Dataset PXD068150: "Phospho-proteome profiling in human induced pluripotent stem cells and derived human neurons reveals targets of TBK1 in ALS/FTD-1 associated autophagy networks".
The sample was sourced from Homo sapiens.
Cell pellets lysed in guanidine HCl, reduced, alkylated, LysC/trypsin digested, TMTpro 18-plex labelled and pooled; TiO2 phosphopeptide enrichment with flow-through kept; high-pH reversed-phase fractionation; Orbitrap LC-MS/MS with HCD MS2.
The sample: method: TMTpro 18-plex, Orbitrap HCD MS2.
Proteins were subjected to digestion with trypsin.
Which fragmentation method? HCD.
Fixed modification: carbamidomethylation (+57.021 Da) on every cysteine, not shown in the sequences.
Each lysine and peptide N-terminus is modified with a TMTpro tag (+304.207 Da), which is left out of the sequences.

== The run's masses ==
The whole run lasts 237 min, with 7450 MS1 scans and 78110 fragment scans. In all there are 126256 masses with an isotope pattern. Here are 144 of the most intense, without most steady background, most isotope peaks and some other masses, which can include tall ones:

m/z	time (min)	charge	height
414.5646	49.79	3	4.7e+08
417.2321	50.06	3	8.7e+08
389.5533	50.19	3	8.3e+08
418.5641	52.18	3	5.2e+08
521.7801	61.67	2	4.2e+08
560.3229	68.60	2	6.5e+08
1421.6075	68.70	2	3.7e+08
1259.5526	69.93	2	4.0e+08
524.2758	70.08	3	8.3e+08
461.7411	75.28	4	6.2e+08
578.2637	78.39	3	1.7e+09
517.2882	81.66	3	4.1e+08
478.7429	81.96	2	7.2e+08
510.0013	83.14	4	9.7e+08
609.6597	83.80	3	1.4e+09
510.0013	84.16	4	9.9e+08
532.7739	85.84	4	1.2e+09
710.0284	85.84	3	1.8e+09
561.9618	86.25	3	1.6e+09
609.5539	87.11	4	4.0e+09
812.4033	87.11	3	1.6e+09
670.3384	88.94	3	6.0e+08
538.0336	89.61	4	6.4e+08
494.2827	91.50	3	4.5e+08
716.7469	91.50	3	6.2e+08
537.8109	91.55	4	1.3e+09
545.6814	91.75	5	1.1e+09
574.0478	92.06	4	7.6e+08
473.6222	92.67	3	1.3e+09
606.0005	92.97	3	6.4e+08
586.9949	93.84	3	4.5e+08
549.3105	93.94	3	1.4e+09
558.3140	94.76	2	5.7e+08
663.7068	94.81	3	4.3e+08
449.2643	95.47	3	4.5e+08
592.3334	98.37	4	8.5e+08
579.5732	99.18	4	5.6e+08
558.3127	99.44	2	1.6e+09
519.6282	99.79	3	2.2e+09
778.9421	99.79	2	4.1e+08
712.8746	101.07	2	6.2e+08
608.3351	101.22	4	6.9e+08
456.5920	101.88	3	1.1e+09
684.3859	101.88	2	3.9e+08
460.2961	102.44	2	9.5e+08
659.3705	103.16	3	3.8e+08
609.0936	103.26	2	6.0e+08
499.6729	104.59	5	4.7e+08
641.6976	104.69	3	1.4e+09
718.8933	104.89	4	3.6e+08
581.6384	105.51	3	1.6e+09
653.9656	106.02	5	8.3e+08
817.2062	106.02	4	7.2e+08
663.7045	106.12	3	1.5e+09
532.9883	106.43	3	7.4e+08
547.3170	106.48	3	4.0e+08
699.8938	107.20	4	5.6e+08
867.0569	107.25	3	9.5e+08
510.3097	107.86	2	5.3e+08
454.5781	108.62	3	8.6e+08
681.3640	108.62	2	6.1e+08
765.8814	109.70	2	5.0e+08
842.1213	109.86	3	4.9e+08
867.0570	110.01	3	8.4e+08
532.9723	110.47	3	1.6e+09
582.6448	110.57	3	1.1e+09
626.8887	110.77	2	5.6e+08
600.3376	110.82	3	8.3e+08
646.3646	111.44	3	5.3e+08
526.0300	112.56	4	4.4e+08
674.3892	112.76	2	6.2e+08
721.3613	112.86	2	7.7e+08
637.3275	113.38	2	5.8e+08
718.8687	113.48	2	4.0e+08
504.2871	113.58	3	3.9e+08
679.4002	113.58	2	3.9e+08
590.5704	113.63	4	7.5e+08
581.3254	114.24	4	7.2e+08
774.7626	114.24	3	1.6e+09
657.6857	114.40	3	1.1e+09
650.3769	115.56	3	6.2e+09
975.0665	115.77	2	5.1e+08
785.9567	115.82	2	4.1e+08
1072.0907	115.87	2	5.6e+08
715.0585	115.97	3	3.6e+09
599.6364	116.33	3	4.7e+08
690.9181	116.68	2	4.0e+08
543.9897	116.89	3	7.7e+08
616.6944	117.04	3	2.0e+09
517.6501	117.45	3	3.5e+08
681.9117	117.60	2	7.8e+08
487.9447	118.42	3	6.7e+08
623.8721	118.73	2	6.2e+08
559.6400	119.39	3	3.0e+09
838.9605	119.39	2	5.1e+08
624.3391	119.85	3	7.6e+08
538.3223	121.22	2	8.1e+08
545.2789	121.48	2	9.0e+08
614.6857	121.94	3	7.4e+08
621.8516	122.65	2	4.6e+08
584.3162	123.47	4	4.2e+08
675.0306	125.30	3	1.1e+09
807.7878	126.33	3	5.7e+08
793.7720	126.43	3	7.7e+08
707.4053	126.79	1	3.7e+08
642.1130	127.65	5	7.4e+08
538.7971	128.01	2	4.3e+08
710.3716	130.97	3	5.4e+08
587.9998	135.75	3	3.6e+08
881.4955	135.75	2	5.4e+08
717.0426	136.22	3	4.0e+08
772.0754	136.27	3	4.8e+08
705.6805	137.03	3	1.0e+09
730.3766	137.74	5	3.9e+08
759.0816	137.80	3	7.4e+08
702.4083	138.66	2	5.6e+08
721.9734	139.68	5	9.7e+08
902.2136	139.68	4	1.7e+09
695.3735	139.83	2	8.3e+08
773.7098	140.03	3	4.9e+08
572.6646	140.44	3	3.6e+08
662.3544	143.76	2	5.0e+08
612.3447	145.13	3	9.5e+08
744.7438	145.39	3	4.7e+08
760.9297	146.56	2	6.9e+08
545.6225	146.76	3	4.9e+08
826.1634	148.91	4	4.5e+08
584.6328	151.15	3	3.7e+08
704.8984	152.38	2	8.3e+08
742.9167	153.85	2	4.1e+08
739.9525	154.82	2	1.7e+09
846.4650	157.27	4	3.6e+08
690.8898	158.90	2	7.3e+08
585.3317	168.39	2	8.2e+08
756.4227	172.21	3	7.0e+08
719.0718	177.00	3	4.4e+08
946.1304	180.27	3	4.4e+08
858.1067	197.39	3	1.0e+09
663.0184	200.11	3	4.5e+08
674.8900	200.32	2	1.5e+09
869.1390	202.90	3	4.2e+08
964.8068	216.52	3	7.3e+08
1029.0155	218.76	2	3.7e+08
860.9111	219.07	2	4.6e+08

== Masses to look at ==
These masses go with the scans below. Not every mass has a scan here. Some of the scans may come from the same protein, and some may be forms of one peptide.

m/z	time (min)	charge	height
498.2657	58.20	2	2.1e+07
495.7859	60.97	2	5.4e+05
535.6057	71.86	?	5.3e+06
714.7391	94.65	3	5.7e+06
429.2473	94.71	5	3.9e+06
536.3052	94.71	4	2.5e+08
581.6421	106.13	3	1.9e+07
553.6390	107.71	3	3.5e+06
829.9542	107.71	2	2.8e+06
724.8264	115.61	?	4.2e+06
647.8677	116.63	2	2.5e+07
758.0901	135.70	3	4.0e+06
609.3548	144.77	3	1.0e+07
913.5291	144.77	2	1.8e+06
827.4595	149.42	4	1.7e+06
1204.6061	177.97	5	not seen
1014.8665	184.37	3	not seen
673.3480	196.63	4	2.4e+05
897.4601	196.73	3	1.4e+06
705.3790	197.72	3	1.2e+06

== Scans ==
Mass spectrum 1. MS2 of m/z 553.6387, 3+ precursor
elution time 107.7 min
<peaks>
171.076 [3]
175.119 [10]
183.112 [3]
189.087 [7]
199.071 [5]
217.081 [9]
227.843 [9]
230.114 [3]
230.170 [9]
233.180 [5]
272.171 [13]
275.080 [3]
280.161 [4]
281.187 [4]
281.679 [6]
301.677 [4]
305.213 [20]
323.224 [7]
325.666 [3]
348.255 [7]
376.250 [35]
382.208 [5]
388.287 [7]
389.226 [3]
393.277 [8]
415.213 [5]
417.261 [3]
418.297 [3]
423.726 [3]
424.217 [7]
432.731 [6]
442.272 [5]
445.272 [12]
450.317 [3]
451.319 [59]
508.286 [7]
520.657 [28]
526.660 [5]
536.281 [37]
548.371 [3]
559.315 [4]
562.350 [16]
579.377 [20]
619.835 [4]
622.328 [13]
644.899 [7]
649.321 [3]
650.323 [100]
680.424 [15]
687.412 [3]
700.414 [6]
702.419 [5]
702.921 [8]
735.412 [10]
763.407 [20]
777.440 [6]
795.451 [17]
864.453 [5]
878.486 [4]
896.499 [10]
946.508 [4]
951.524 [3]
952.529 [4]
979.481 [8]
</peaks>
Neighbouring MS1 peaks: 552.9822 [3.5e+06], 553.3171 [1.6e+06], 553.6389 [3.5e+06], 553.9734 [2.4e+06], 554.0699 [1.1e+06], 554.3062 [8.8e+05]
Ions assigned:
189.087  int. TD-28
199.071  int. TD-18
217.081  int. TD
230.114  int. TQ
275.080  int. CN
281.679  y2-17^2
305.213  cleaved tag
348.255  a1
376.250  b1
389.226  y4-18^2
451.319  y1
508.286  a2
536.281  b2
562.350  y2-17
579.377  y2
622.328  a3
650.323  b3
680.424  y3
735.412  a4
763.407  b4
777.440  y4-18
795.451  y4
864.453  b5
878.486  y5-18
896.499  y5
979.481  b6
Putative IDs:
- ACNLTDTQK, probability 99%
From: Lysine-specific demethylase 3B (KDM3B, Q7LBC6)

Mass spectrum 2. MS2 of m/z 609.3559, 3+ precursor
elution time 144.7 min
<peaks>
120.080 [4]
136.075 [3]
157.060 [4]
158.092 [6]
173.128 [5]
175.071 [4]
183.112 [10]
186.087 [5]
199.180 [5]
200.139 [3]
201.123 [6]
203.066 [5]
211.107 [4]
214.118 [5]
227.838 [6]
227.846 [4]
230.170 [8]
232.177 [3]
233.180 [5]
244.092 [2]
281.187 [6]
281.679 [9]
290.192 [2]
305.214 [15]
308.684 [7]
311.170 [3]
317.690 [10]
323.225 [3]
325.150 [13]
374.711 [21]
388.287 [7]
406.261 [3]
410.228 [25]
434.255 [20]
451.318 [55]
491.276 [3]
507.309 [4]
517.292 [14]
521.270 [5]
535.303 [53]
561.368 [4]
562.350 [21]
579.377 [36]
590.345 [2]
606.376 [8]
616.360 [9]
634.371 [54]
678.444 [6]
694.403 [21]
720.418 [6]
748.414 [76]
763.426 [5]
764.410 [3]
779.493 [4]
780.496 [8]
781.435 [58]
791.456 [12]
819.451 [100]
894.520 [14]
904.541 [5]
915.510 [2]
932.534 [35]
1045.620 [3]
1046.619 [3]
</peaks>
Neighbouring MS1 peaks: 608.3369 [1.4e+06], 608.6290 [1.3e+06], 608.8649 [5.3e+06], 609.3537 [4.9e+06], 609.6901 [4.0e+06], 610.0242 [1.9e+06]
Ions assigned:
158.092  int. NA-28
173.128  int. TV-28
175.071  int. SD-28
183.112  int. TV-18
186.087  int. NA
201.123  int. TV
203.066  int. SD
214.118  int. VN
244.092  int. DQ
281.679  y2-17^2
290.192  y2^2
305.214  cleaved tag
406.261  a1
434.255  b1
451.318  y1
507.309  a2
517.292  b2-18
535.303  b2
561.368  y2-18
562.350  y2-17
579.377  y2
606.376  a3
616.360  b3-18
634.371  b3
694.403  y3
720.418  a4
748.414  b4
763.426  y4-18
764.410  y4-17
781.435  y4
791.456  a5
819.451  b5
894.520  y5
904.541  a6
915.510  b6-17
932.534  b6
1045.620  b7
1046.619  b7 13C
Putative IDs:
- ETVNALISDQK, probability 99%
From: Lysine-specific demethylase 3B (KDM3B, Q7LBC6)

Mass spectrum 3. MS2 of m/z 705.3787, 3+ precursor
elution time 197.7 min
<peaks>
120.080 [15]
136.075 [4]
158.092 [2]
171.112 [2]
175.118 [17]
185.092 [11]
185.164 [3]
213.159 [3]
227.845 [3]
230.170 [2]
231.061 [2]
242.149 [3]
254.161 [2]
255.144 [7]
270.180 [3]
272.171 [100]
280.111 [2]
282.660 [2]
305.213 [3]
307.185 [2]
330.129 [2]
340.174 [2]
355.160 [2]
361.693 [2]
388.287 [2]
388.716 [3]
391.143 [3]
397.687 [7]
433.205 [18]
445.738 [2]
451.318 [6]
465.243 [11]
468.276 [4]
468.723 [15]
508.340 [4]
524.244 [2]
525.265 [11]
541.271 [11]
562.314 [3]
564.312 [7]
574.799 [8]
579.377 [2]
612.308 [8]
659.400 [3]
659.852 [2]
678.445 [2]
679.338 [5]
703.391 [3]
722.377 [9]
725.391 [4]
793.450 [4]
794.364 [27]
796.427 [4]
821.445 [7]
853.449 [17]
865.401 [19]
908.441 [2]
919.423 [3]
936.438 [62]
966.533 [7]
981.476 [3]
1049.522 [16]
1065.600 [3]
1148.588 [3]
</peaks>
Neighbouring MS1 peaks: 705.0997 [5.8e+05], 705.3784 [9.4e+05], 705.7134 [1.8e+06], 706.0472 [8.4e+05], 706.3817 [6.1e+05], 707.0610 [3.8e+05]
Ions assigned:
158.092  y1-17
171.112  int. LG
175.118  y1
185.164  int. IV-28
213.159  int. IV
231.061  int. DD
242.149  int. LGA
254.161  y2-18
255.144  y2-17
270.180  int. VLG
272.171  y2
305.213  cleaved tag
330.129  int. VDD
465.243  b1
524.244  y5-17
541.271  y5
564.312  b2
612.308  y6
679.338  b3
725.391  y7
794.364  b4
796.427  y8
853.449  y9
865.401  b5
908.441  a6
936.438  b6
966.533  y10
1049.522  b7
1065.600  y11
1148.588  b8
Putative IDs:
- CVDDAAIVLGALAGPDPR, probability 99%
From: Glutamyl-tRNA(Gln) amidotransferase subunit A, mitochondrial (QRSL1, Q9H0R6)

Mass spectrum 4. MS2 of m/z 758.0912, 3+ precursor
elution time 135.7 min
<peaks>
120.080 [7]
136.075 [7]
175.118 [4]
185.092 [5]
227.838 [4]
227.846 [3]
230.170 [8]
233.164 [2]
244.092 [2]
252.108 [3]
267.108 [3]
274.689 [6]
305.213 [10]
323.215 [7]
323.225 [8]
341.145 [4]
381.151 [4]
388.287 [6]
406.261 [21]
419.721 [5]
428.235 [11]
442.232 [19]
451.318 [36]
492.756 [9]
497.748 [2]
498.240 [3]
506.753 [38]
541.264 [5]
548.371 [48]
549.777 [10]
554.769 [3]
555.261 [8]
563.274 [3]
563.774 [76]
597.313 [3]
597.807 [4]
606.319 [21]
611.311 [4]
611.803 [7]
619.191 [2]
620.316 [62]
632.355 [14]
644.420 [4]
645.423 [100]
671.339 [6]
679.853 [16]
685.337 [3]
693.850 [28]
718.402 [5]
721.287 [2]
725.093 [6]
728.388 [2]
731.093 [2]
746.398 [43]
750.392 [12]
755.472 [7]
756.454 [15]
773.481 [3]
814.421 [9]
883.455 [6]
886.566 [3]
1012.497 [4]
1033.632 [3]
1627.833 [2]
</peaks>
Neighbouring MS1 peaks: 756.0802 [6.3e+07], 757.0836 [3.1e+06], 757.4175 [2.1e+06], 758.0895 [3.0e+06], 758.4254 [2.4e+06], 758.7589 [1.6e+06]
Ions assigned:
120.080  immonium F
244.092  int. EN
252.108  int. NH
267.108  int. HE
274.689  y2^2
305.213  cleaved tag
323.215  y3^2
341.145  int. PEN
381.151  int. ENH
406.261  b1
442.232  b5^2
451.318  y1
497.748  b6-18^2
498.240  b6-17^2
506.753  b6^2
548.371  y2
554.769  b7-18^2
555.261  b7-17^2
563.774  b7^2
611.311  b8-18^2
611.803  b8-17^2
620.316  b8^2
632.355  b3
645.423  y3
685.337  b9-17^2
693.850  b9^2
718.402  a4
721.287  int. PENHEN
728.388  b4-18
746.398  b4
750.392  b10^2
755.472  y4-18
756.454  y4-17
773.481  y4
814.421  b11^2
883.455  b5
886.566  y5
1012.497  b6
1033.632  y6
1627.833  b11
Putative IDs:
- TPENHENLFLQPPK, probability 99%
From: Lysine-specific demethylase 3B (KDM3B, Q7LBC6)

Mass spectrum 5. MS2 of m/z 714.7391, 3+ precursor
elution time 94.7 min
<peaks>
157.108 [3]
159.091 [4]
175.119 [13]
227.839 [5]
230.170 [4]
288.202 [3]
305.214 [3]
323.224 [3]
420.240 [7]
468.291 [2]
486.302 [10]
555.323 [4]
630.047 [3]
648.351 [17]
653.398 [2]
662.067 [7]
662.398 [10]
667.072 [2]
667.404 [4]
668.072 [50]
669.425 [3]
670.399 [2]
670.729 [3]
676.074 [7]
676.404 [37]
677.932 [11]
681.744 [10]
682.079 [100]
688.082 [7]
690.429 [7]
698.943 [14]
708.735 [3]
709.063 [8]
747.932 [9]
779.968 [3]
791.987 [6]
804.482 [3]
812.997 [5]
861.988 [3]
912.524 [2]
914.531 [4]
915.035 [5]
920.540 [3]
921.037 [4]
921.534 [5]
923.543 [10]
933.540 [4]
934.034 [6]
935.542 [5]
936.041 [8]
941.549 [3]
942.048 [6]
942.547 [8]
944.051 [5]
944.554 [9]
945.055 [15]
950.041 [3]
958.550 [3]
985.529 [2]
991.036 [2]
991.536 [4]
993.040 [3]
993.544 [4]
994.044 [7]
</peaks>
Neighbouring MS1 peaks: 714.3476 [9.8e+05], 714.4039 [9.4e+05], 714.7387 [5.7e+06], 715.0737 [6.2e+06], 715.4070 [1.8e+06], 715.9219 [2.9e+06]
Ions assigned:
157.108  y1-18
175.119  y1
288.202  y2
305.214  cleaved tag
420.240  b1
468.291  y4-18
486.302  y4
555.323  y5-98
648.351  b3
667.404  b6^2
682.079  parent-98^3
698.943  y9-98^2
708.735  parent-18^3
709.063  parent-17^3
747.932  y9^2
779.968  b8-98^2
812.997  y11-98^2
861.988  y11^2
Putative IDs:
- DLDKPRRS[Phospho]PTLR, probability 99%
From: Pre-mRNA-splicing factor 38A (PRPF38A, Q8NAV1)

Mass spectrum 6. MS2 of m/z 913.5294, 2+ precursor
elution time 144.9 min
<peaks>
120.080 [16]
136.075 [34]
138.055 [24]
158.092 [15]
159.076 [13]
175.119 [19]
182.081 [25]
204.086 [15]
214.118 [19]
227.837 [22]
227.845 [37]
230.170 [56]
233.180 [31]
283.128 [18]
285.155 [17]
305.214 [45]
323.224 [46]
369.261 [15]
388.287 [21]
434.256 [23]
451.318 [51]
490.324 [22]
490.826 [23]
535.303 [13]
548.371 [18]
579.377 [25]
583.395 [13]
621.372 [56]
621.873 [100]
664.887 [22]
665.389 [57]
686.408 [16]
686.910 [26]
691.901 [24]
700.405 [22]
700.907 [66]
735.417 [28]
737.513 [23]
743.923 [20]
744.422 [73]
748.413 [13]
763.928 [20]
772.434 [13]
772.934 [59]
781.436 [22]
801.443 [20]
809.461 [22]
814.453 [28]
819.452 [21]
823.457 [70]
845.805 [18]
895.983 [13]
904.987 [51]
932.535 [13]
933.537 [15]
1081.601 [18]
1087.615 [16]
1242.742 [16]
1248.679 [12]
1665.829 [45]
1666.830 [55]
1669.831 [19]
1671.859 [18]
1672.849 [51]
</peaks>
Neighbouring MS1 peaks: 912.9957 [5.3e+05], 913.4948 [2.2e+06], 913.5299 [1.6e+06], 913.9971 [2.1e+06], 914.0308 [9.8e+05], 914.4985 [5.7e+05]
Same neutral mass as scan 2, in a different charge state and at about the same time. Shared peaks include that scan's b1, b2, b4, b5, b6, y1, y2 and y4.
Ions assigned:
305.214  cleaved tag
434.256  b1
451.318  y1
535.303  b2
579.377  y2
748.413  b4
781.436  y4
801.443  b5-18
819.452  b5
932.535  b6
933.537  b6 13C
Putative IDs:
- ETVNALISDQK, probability 90%
From: Lysine-specific demethylase 3B (KDM3B, Q7LBC6)

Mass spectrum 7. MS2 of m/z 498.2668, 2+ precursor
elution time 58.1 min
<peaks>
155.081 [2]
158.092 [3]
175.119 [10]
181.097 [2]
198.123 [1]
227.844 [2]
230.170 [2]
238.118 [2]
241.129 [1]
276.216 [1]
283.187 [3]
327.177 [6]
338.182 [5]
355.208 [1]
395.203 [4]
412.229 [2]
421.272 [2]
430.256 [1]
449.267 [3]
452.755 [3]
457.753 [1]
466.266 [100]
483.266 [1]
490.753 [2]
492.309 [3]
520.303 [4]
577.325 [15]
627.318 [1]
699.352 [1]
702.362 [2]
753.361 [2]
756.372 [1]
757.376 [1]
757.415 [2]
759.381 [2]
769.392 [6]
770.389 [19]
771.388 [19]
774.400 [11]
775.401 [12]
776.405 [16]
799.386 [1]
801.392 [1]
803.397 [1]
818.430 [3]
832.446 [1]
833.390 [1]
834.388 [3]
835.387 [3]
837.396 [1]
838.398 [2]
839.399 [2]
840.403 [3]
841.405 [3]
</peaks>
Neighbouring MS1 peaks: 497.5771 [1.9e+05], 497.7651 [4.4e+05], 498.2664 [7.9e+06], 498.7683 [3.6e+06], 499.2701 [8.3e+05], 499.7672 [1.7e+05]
Ions assigned:
158.092  y1-17
175.119  y1
355.208  y3-64
412.229  y4-64
421.272  a2
449.267  b2
466.266  parent-64^2
483.266  y5-64
492.309  a3
520.303  b3
577.325  b4
757.415  b6-64
803.397  b6-18
Putative IDs:
- GSAGPM[Oxidation]R, probability 90%
From: RNA-binding protein 39 (RBM39, Q14498)

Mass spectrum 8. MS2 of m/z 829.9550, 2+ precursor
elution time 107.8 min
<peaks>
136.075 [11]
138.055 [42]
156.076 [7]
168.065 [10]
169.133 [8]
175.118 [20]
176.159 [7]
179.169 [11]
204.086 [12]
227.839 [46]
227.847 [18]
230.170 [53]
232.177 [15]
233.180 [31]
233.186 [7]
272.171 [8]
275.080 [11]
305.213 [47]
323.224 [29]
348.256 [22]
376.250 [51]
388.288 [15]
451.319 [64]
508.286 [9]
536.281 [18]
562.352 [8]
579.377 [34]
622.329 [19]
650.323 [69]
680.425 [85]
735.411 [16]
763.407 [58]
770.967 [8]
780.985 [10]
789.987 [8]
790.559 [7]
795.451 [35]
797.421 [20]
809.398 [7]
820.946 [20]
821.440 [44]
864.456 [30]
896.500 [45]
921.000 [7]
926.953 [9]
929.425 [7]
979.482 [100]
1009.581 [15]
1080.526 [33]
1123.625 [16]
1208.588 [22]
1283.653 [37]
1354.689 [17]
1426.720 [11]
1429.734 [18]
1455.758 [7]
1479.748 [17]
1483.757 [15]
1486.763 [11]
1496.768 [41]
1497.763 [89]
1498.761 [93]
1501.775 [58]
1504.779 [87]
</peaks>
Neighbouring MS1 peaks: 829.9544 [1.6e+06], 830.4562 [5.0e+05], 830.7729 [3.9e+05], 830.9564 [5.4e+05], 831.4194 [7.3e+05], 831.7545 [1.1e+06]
Same neutral mass as scan 1, at another charge and at about the same time. The peaks in common include scan 1's b4, b5, b6, y1, y2, y3, y4 and y5.
Ions assigned:
275.080  int. CN
305.213  cleaved tag
348.256  a1
376.250  b1
451.319  y1
508.286  a2
536.281  b2
562.352  y2-17
579.377  y2
622.329  a3
650.323  b3
680.425  y3
735.411  a4
763.407  b4
795.451  y4
820.946  parent-18^2
821.440  parent-17^2
864.456  b5
896.500  y5
979.482  b6
1009.581  y6
1080.526  b7
1123.625  y7
1208.588  b8
1283.653  y8
Putative IDs:
- ACNLTDTQK, probability 99%
From: Lysine-specific demethylase 3B (KDM3B, Q7LBC6)

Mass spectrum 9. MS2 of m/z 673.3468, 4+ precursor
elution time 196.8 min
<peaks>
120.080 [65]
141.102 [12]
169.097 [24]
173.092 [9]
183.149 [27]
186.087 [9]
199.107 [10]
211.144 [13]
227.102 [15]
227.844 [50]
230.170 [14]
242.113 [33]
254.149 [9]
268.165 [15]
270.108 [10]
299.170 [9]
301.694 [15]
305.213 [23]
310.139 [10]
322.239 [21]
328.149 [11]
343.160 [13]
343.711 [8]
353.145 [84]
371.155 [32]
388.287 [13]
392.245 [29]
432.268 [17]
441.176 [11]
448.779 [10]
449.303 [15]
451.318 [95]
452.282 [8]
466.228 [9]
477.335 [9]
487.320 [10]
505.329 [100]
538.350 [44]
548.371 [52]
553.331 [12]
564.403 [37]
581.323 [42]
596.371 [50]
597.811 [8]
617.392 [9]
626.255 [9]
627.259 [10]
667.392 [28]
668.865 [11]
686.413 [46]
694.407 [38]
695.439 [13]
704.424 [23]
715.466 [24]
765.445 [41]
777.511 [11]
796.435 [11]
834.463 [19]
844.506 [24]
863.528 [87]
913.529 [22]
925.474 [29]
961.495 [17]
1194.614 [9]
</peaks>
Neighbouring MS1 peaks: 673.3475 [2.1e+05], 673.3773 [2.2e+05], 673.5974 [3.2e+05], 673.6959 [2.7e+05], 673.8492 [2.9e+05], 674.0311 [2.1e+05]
Ions assigned:
120.080  immonium F
299.170  int. LAN
305.213  cleaved tag
310.139  int. PET-18
328.149  int. PET
451.318  y1
452.282  b1
538.350  y2
553.331  a2
581.323  b2
597.811  y8^2
667.392  y3
694.407  b3
765.445  b4
796.435  y4
925.474  b5
1194.614  y8
Putative IDs:
- FELACLANLCPETAEESK, probability 99%
From: DNA-directed RNA polymerase II subunit RPB4 (POLR2D, O15514)

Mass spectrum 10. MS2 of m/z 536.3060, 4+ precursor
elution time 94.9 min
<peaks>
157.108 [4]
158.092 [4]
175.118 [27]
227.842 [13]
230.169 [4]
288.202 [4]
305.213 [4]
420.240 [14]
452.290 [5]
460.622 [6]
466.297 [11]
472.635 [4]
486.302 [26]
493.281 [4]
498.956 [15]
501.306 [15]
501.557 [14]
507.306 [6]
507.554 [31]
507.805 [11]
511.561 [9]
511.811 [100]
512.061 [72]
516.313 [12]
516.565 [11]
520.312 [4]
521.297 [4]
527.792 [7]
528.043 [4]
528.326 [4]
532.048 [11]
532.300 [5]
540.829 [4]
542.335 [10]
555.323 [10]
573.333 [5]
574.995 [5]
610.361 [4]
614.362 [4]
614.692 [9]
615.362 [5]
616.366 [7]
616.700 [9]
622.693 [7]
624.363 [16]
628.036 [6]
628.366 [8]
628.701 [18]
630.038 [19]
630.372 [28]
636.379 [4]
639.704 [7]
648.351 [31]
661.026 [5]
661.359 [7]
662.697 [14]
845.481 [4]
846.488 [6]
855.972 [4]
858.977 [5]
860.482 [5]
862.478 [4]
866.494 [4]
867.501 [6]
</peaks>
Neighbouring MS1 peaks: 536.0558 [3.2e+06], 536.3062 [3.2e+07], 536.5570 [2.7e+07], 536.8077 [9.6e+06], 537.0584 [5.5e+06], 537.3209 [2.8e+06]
Same neutral mass as scan 5, at another charge and at about the same time. The peaks in common include that scan's b1, b3, y1, y2 and y4.
Ions assigned:
157.108  y1-18
158.092  y1-17
175.118  y1
288.202  y2
305.213  cleaved tag
420.240  b1
486.302  y4
498.956  y9^3
511.811  parent-98^4
512.061  parent-98^4 13C
532.048  parent-17^4
532.300  parent-17^4 13C
540.829  b4^2
555.323  y5-98
574.995  y11^3
648.351  b3
Putative IDs:
- DLDKPRRS[Phospho]PTLR, probability 98%
From: Pre-mRNA-splicing factor 38A (PRPF38A, Q8NAV1)

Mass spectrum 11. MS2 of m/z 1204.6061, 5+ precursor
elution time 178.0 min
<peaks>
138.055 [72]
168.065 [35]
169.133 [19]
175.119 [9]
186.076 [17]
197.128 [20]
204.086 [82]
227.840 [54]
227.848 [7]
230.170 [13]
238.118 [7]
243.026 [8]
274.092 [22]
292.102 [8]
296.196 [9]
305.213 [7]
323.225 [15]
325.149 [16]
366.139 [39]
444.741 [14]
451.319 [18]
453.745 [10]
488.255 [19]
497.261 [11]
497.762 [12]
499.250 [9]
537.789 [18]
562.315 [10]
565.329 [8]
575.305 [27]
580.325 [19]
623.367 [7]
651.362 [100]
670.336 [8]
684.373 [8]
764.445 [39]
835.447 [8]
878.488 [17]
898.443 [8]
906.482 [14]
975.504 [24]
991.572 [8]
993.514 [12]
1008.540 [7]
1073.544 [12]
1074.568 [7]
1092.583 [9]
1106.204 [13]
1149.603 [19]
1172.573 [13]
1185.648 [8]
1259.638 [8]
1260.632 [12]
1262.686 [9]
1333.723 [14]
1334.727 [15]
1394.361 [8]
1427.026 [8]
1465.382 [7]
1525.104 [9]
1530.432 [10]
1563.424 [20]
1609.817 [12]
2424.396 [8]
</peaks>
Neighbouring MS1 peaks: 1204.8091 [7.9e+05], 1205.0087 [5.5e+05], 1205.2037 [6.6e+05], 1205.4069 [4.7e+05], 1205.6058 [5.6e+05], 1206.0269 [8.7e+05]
Ions assigned: none
Putative IDs: unknown

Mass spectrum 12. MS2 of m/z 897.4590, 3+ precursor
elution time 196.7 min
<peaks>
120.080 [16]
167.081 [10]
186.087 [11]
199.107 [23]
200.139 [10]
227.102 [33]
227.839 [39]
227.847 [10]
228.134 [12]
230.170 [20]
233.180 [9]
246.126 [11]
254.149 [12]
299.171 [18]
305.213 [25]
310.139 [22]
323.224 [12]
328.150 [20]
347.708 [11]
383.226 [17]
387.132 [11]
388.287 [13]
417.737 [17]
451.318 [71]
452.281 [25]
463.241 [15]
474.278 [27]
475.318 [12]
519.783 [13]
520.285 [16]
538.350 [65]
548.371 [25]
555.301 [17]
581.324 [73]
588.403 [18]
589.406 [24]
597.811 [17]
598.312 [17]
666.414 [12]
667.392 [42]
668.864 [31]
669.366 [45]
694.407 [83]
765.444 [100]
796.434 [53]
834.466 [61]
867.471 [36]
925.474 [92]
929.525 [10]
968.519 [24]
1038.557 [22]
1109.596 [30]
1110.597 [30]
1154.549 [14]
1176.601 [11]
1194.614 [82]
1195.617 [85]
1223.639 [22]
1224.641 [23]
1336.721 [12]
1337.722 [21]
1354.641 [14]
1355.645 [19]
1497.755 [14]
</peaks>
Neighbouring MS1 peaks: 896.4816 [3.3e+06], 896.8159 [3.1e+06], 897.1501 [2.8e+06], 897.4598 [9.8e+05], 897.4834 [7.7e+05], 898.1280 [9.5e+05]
The same neutral mass as scan 9, in a different charge state and at about the same time. The peaks in common include that scan's b4, b5, y1, y2, y3, y4, y8 and y8^2.
Ions assigned:
120.080  immonium F
186.087  int. AN
199.107  int. PE-28
200.139  int. NL-28
227.102  int. PE
228.134  int. NL
299.171  int. LAN
305.213  cleaved tag
310.139  int. PET-18
328.150  int. PET
387.132  int. CPE
451.318  y1
452.281  b1
538.350  y2
581.324  b2
597.811  y8^2
598.312  y8^2 13C
666.414  a3
667.392  y3
694.407  b3
765.444  b4
796.434  y4
867.471  y5
925.474  b5
968.519  y6
1038.557  b6
1109.596  b7
1110.597  b7 13C
1176.601  y8-18
1194.614  y8
1195.617  y8 13C
1223.639  b8
1224.641  b8 13C
1336.721  b9
1354.641  y9
1355.645  y9 13C
Putative IDs:
- FELACLANLCPETAEESK, probability 99%
From: DNA-directed RNA polymerase II subunit RPB4 (POLR2D, O15514)

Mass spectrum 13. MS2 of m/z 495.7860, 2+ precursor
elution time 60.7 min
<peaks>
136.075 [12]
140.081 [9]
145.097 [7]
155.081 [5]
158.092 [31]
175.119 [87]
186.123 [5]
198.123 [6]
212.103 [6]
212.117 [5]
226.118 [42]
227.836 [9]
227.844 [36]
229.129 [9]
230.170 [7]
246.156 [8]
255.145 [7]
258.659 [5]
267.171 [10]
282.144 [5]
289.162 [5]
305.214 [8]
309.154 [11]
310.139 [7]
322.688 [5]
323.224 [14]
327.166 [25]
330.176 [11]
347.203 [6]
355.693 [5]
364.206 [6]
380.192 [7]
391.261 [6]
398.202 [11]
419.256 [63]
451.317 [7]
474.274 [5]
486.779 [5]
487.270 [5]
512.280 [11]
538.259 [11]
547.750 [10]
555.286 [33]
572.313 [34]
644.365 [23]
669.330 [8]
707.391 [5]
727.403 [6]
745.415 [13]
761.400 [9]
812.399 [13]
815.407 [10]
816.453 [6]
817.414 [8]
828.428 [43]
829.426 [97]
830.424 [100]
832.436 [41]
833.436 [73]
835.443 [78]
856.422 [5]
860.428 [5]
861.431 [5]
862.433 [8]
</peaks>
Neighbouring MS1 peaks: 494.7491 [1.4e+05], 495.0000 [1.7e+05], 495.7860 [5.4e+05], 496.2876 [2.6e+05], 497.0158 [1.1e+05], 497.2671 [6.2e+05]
Ions assigned:
158.092  y1-17
175.119  y1
226.118  int. AGP
229.129  y2-17
246.156  y2
305.214  cleaved tag
327.166  int. AGPT
330.176  y3-17
347.203  y3
391.261  a1
419.256  b1
486.779  parent-18^2
487.270  parent-17^2
555.286  y6-17
572.313  y6
644.365  b4
727.403  b5-18
745.415  b5
816.453  b6
Putative IDs:
- NAGPTAR, probability 85%
From: C-X-C motif chemokine 16 (CXCL16, Q9H2A7)

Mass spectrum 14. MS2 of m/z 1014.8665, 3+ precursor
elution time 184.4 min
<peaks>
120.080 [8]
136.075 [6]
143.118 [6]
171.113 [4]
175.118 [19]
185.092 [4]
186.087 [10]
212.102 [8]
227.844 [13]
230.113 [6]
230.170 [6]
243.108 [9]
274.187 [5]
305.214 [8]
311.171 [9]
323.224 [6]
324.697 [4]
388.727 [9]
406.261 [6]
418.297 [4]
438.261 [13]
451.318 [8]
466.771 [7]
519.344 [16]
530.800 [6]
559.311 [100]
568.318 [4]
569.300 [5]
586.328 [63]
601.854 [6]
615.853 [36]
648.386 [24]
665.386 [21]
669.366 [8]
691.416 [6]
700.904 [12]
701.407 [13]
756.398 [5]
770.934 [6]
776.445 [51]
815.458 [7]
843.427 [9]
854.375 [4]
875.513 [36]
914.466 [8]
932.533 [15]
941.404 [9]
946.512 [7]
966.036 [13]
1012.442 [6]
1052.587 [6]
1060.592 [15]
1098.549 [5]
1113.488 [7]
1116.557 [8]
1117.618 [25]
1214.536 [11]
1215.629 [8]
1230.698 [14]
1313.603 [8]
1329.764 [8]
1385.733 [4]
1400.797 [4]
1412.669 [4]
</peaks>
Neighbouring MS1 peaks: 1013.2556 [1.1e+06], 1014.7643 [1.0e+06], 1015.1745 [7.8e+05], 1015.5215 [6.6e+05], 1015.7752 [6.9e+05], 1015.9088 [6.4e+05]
Ions assigned:
143.118  int. GI-28
171.113  int. GI
175.118  y1
186.087  int. GQ
212.102  int. PN
230.113  int. ASA
243.108  int. GQG
274.187  y2
305.214  cleaved tag
406.261  b1
519.344  b2
568.318  y5-18
569.300  y5-17
586.328  y5
648.386  b3
669.366  y6-98
756.398  y7-98
776.445  b4
843.427  y8-98
854.375  y7
875.513  b5
914.466  y9-98
932.533  b6
941.404  y8
1012.442  y9
1060.592  b7
1113.488  y10
1116.557  y11-98
1117.618  b8
1214.536  y11
1215.629  y12-98
1230.698  b9
1313.603  y12
1329.764  b10
1385.733  y14-98
1400.797  b11
1412.669  y13
Putative IDs:
- TLEQVGQGIVASAAVVTTASST[Phospho]PNTVR picked at isotope +1, probability 95%
- TLEQVGQGIVASAAVVTTASS[Phospho]TPNTVR picked at isotope +1, probability 5%
The peaks do not settle the modification site.
From: Lysine-specific demethylase 3B (KDM3B, Q7LBC6)

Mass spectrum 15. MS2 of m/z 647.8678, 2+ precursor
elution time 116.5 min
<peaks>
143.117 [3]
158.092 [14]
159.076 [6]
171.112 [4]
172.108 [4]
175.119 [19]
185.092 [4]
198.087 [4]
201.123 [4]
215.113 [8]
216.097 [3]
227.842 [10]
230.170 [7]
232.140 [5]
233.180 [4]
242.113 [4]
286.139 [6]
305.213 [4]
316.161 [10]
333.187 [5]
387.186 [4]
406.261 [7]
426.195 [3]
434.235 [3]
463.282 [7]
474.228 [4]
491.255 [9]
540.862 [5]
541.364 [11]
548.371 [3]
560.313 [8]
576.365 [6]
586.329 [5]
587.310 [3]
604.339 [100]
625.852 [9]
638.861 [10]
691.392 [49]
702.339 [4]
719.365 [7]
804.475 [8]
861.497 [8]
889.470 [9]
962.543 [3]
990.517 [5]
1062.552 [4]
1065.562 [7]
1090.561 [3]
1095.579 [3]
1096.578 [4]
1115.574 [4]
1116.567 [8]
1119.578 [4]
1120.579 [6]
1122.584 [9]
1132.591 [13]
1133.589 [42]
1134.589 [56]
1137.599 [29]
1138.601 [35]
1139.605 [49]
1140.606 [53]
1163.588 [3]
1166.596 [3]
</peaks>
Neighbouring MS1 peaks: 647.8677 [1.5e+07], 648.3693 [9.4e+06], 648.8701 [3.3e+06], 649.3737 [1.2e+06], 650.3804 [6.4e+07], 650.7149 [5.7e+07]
Ions assigned:
143.117  int. GI-28
158.092  y1-17
159.076  int. GT
171.112  int. GI
175.119  y1
215.113  y2-17
232.140  y2
286.139  int. GID
305.213  cleaved tag
316.161  y3-17
333.187  y3
387.186  int. DLGT
406.261  b1
434.235  y4
463.282  b2
474.228  y5-17
491.255  y5
548.371  a3
576.365  b3
586.329  y6-18
587.310  y6-17
604.339  y6
638.861  parent-18^2
691.392  b4
702.339  y7-17
719.365  y7
804.475  b5
861.497  b6
889.470  y9
962.543  b7
Putative IDs:
- TGIDLGTTGR, probability 99%
From: RNA-binding protein 39 (RBM39, Q14498)

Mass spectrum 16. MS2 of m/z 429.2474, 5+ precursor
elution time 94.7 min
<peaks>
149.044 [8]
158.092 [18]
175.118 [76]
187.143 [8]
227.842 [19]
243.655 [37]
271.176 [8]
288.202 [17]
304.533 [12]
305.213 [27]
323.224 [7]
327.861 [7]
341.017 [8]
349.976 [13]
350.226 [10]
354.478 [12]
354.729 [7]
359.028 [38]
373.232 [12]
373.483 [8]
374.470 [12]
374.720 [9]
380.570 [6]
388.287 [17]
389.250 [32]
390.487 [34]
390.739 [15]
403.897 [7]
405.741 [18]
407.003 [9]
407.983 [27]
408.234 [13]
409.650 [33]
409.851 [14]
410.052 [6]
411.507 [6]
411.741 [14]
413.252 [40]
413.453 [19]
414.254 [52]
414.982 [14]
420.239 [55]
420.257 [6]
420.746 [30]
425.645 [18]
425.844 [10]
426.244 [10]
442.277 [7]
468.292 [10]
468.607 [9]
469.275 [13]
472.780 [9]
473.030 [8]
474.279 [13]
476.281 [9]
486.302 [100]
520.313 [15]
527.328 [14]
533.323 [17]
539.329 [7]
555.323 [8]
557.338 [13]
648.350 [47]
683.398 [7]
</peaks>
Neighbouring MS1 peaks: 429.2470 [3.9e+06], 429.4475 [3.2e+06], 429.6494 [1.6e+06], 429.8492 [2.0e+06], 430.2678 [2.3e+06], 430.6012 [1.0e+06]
The same neutral mass as scan 5, in a different charge state and at about the same time. The peaks in common include scan 5's b1, b3, y1, y2 and y4.
Ions assigned:
158.092  y1-17
175.118  y1
243.655  y4^2
271.176  y2-17
288.202  y2
305.213  cleaved tag
389.250  y3
409.650  parent-98^5
409.851  parent-98^5 13C
410.052  parent-98^5 13C2
420.239  b1
425.645  parent-18^5
425.844  parent-17^5
468.292  y4-18
469.275  y4-17
486.302  y4
533.323  b2
555.323  y5-98
648.350  b3
Putative IDs:
- DLDKPRRS[Phospho]PTLR, probability 99%
From: Pre-mRNA-splicing factor 38A (PRPF38A, Q8NAV1)

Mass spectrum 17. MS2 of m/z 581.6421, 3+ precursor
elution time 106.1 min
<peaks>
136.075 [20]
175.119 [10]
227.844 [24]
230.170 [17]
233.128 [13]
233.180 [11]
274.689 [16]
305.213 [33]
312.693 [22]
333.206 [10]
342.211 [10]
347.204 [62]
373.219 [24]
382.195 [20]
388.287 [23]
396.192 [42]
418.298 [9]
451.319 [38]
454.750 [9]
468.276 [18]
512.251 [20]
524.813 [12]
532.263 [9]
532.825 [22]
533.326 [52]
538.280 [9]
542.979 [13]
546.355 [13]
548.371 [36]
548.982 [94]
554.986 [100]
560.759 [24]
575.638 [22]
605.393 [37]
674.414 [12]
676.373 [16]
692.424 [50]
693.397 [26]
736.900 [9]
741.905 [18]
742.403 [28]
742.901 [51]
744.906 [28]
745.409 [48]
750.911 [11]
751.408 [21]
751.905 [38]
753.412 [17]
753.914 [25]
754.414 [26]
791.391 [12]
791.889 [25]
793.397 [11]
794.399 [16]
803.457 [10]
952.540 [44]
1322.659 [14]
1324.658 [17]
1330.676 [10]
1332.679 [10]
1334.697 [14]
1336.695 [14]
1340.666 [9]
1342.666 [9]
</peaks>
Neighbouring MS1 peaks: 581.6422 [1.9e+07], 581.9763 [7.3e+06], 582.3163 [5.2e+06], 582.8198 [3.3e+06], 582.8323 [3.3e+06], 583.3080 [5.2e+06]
Ions assigned:
136.075  immonium Y
274.689  y2^2
305.213  cleaved tag
312.693  b2^2
347.204  b3-98^2
396.192  b3^2
451.319  y1
468.276  b1
548.371  y2
548.982  parent-98^3
560.759  b6-18^2
575.638  parent-18^3
605.393  y3
674.414  y4-18
692.424  y4
693.397  b3-98
952.540  y6
Putative IDs:
- YRS[Phospho]PYSGPK, probability 99%
From: RNA-binding protein 39 (RBM39, Q14498)

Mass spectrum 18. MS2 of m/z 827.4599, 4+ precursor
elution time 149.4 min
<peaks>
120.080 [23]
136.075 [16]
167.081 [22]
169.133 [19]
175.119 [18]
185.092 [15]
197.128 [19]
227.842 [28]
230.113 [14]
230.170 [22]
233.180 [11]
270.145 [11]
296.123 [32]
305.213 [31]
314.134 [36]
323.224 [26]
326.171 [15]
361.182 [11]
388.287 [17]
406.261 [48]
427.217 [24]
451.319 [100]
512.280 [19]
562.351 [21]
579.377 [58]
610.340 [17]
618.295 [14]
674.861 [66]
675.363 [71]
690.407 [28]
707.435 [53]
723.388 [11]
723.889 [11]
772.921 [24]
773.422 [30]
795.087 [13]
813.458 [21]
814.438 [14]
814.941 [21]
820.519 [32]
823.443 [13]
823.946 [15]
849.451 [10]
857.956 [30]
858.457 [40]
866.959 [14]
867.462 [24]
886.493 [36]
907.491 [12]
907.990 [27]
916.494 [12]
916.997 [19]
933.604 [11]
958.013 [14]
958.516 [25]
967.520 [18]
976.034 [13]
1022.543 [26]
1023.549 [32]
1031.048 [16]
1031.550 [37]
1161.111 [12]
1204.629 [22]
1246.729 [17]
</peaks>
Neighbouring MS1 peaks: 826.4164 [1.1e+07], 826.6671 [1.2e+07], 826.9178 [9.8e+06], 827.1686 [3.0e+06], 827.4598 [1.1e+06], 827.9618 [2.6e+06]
Ions assigned:
167.081  int. PS-18
169.133  int. PV-28
185.092  int. PS
197.128  int. PV
230.113  int. TQ
270.145  int. PTA
296.123  int. PSE-18
305.213  cleaved tag
314.134  int. PSE
326.171  int. PVE
406.261  b1
427.217  int. EPVT
451.319  y1
512.280  b7^2
562.351  y2-17
579.377  y2
610.340  b9^2
618.295  int. PPTANH
674.861  b10^2
675.363  b10^2 13C
690.407  y3-17
707.435  y3
723.388  b11^2
723.889  b11^2 13C
772.921  b12^2
773.422  b12^2 13C
814.438  b13-18^2
814.941  b13-18^2 13C
820.519  y4
823.443  b13^2
823.946  b13^2 13C
857.956  b14-18^2
858.457  b14-18^2 13C
866.959  b14^2
867.462  b14^2 13C
886.493  b6
907.491  b15-18^2
907.990  b15-17^2
916.494  b15^2
916.997  b15^2 13C
933.604  y5
958.013  b16-18^2
958.516  b16-18^2 13C
1022.543  b17-17^2
1023.549  b7
1031.048  b17^2
1031.550  b17^2 13C
1246.729  y8
Putative IDs:
- TPPTANHPVEPVTSVTQPSELLQQK, probability 99%
From: Protein transport protein Sec24B (SEC24B, O95487)

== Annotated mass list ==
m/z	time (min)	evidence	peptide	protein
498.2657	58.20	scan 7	GSAGPM[Oxidation]R	RBM39
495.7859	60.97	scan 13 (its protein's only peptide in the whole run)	NAGPTAR	CXCL16 (rests on one peptide)
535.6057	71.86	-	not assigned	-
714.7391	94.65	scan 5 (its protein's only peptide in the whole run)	DLDKPRRS[Phospho]PTLR	PRPF38A (rests on one peptide)
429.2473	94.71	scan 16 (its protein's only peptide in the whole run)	DLDKPRRS[Phospho]PTLR	PRPF38A (rests on one peptide)
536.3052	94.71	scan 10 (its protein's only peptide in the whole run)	DLDKPRRS[Phospho]PTLR	PRPF38A (rests on one peptide)
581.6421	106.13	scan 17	YRS[Phospho]PYSGPK	RBM39
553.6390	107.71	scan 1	ACNLTDTQK	KDM3B
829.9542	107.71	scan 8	ACNLTDTQK	KDM3B
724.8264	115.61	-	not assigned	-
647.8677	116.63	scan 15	TGIDLGTTGR	RBM39
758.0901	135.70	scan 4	TPENHENLFLQPPK	KDM3B
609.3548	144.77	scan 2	ETVNALISDQK	KDM3B
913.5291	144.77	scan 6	ETVNALISDQK	KDM3B
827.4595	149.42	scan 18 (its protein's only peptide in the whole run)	TPPTANHPVEPVTSVTQPSELLQQK	SEC24B (rests on one peptide)
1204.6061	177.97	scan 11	not assigned	-
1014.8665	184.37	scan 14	TLEQVGQGIVASAAVVTTASST[Phospho]PNTVR picked at isotope +1 (site uncertain)	KDM3B
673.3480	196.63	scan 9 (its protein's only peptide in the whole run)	FELACLANLCPETAEESK	POLR2D (rests on one peptide)
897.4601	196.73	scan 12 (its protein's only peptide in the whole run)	FELACLANLCPETAEESK	POLR2D (rests on one peptide)
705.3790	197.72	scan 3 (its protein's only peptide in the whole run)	CVDDAAIVLGALAGPDPR	QRSL1 (rests on one peptide)

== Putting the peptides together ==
- Scans 1, 2, 4, 6, 8 and 14: 4 peptides of Lysine-specific demethylase 3B (KDM3B, Q7LBC6). These scans cover residues 176-186, 409-435, 614-627 and 1356-1364 of its 1761 residues.
- Scans 7, 15 and 17: 3 peptides of RNA-binding protein 39 (RBM39, Q14498). These scans cover residues 95-103, 245-251 and 347-356 of its 530 residues.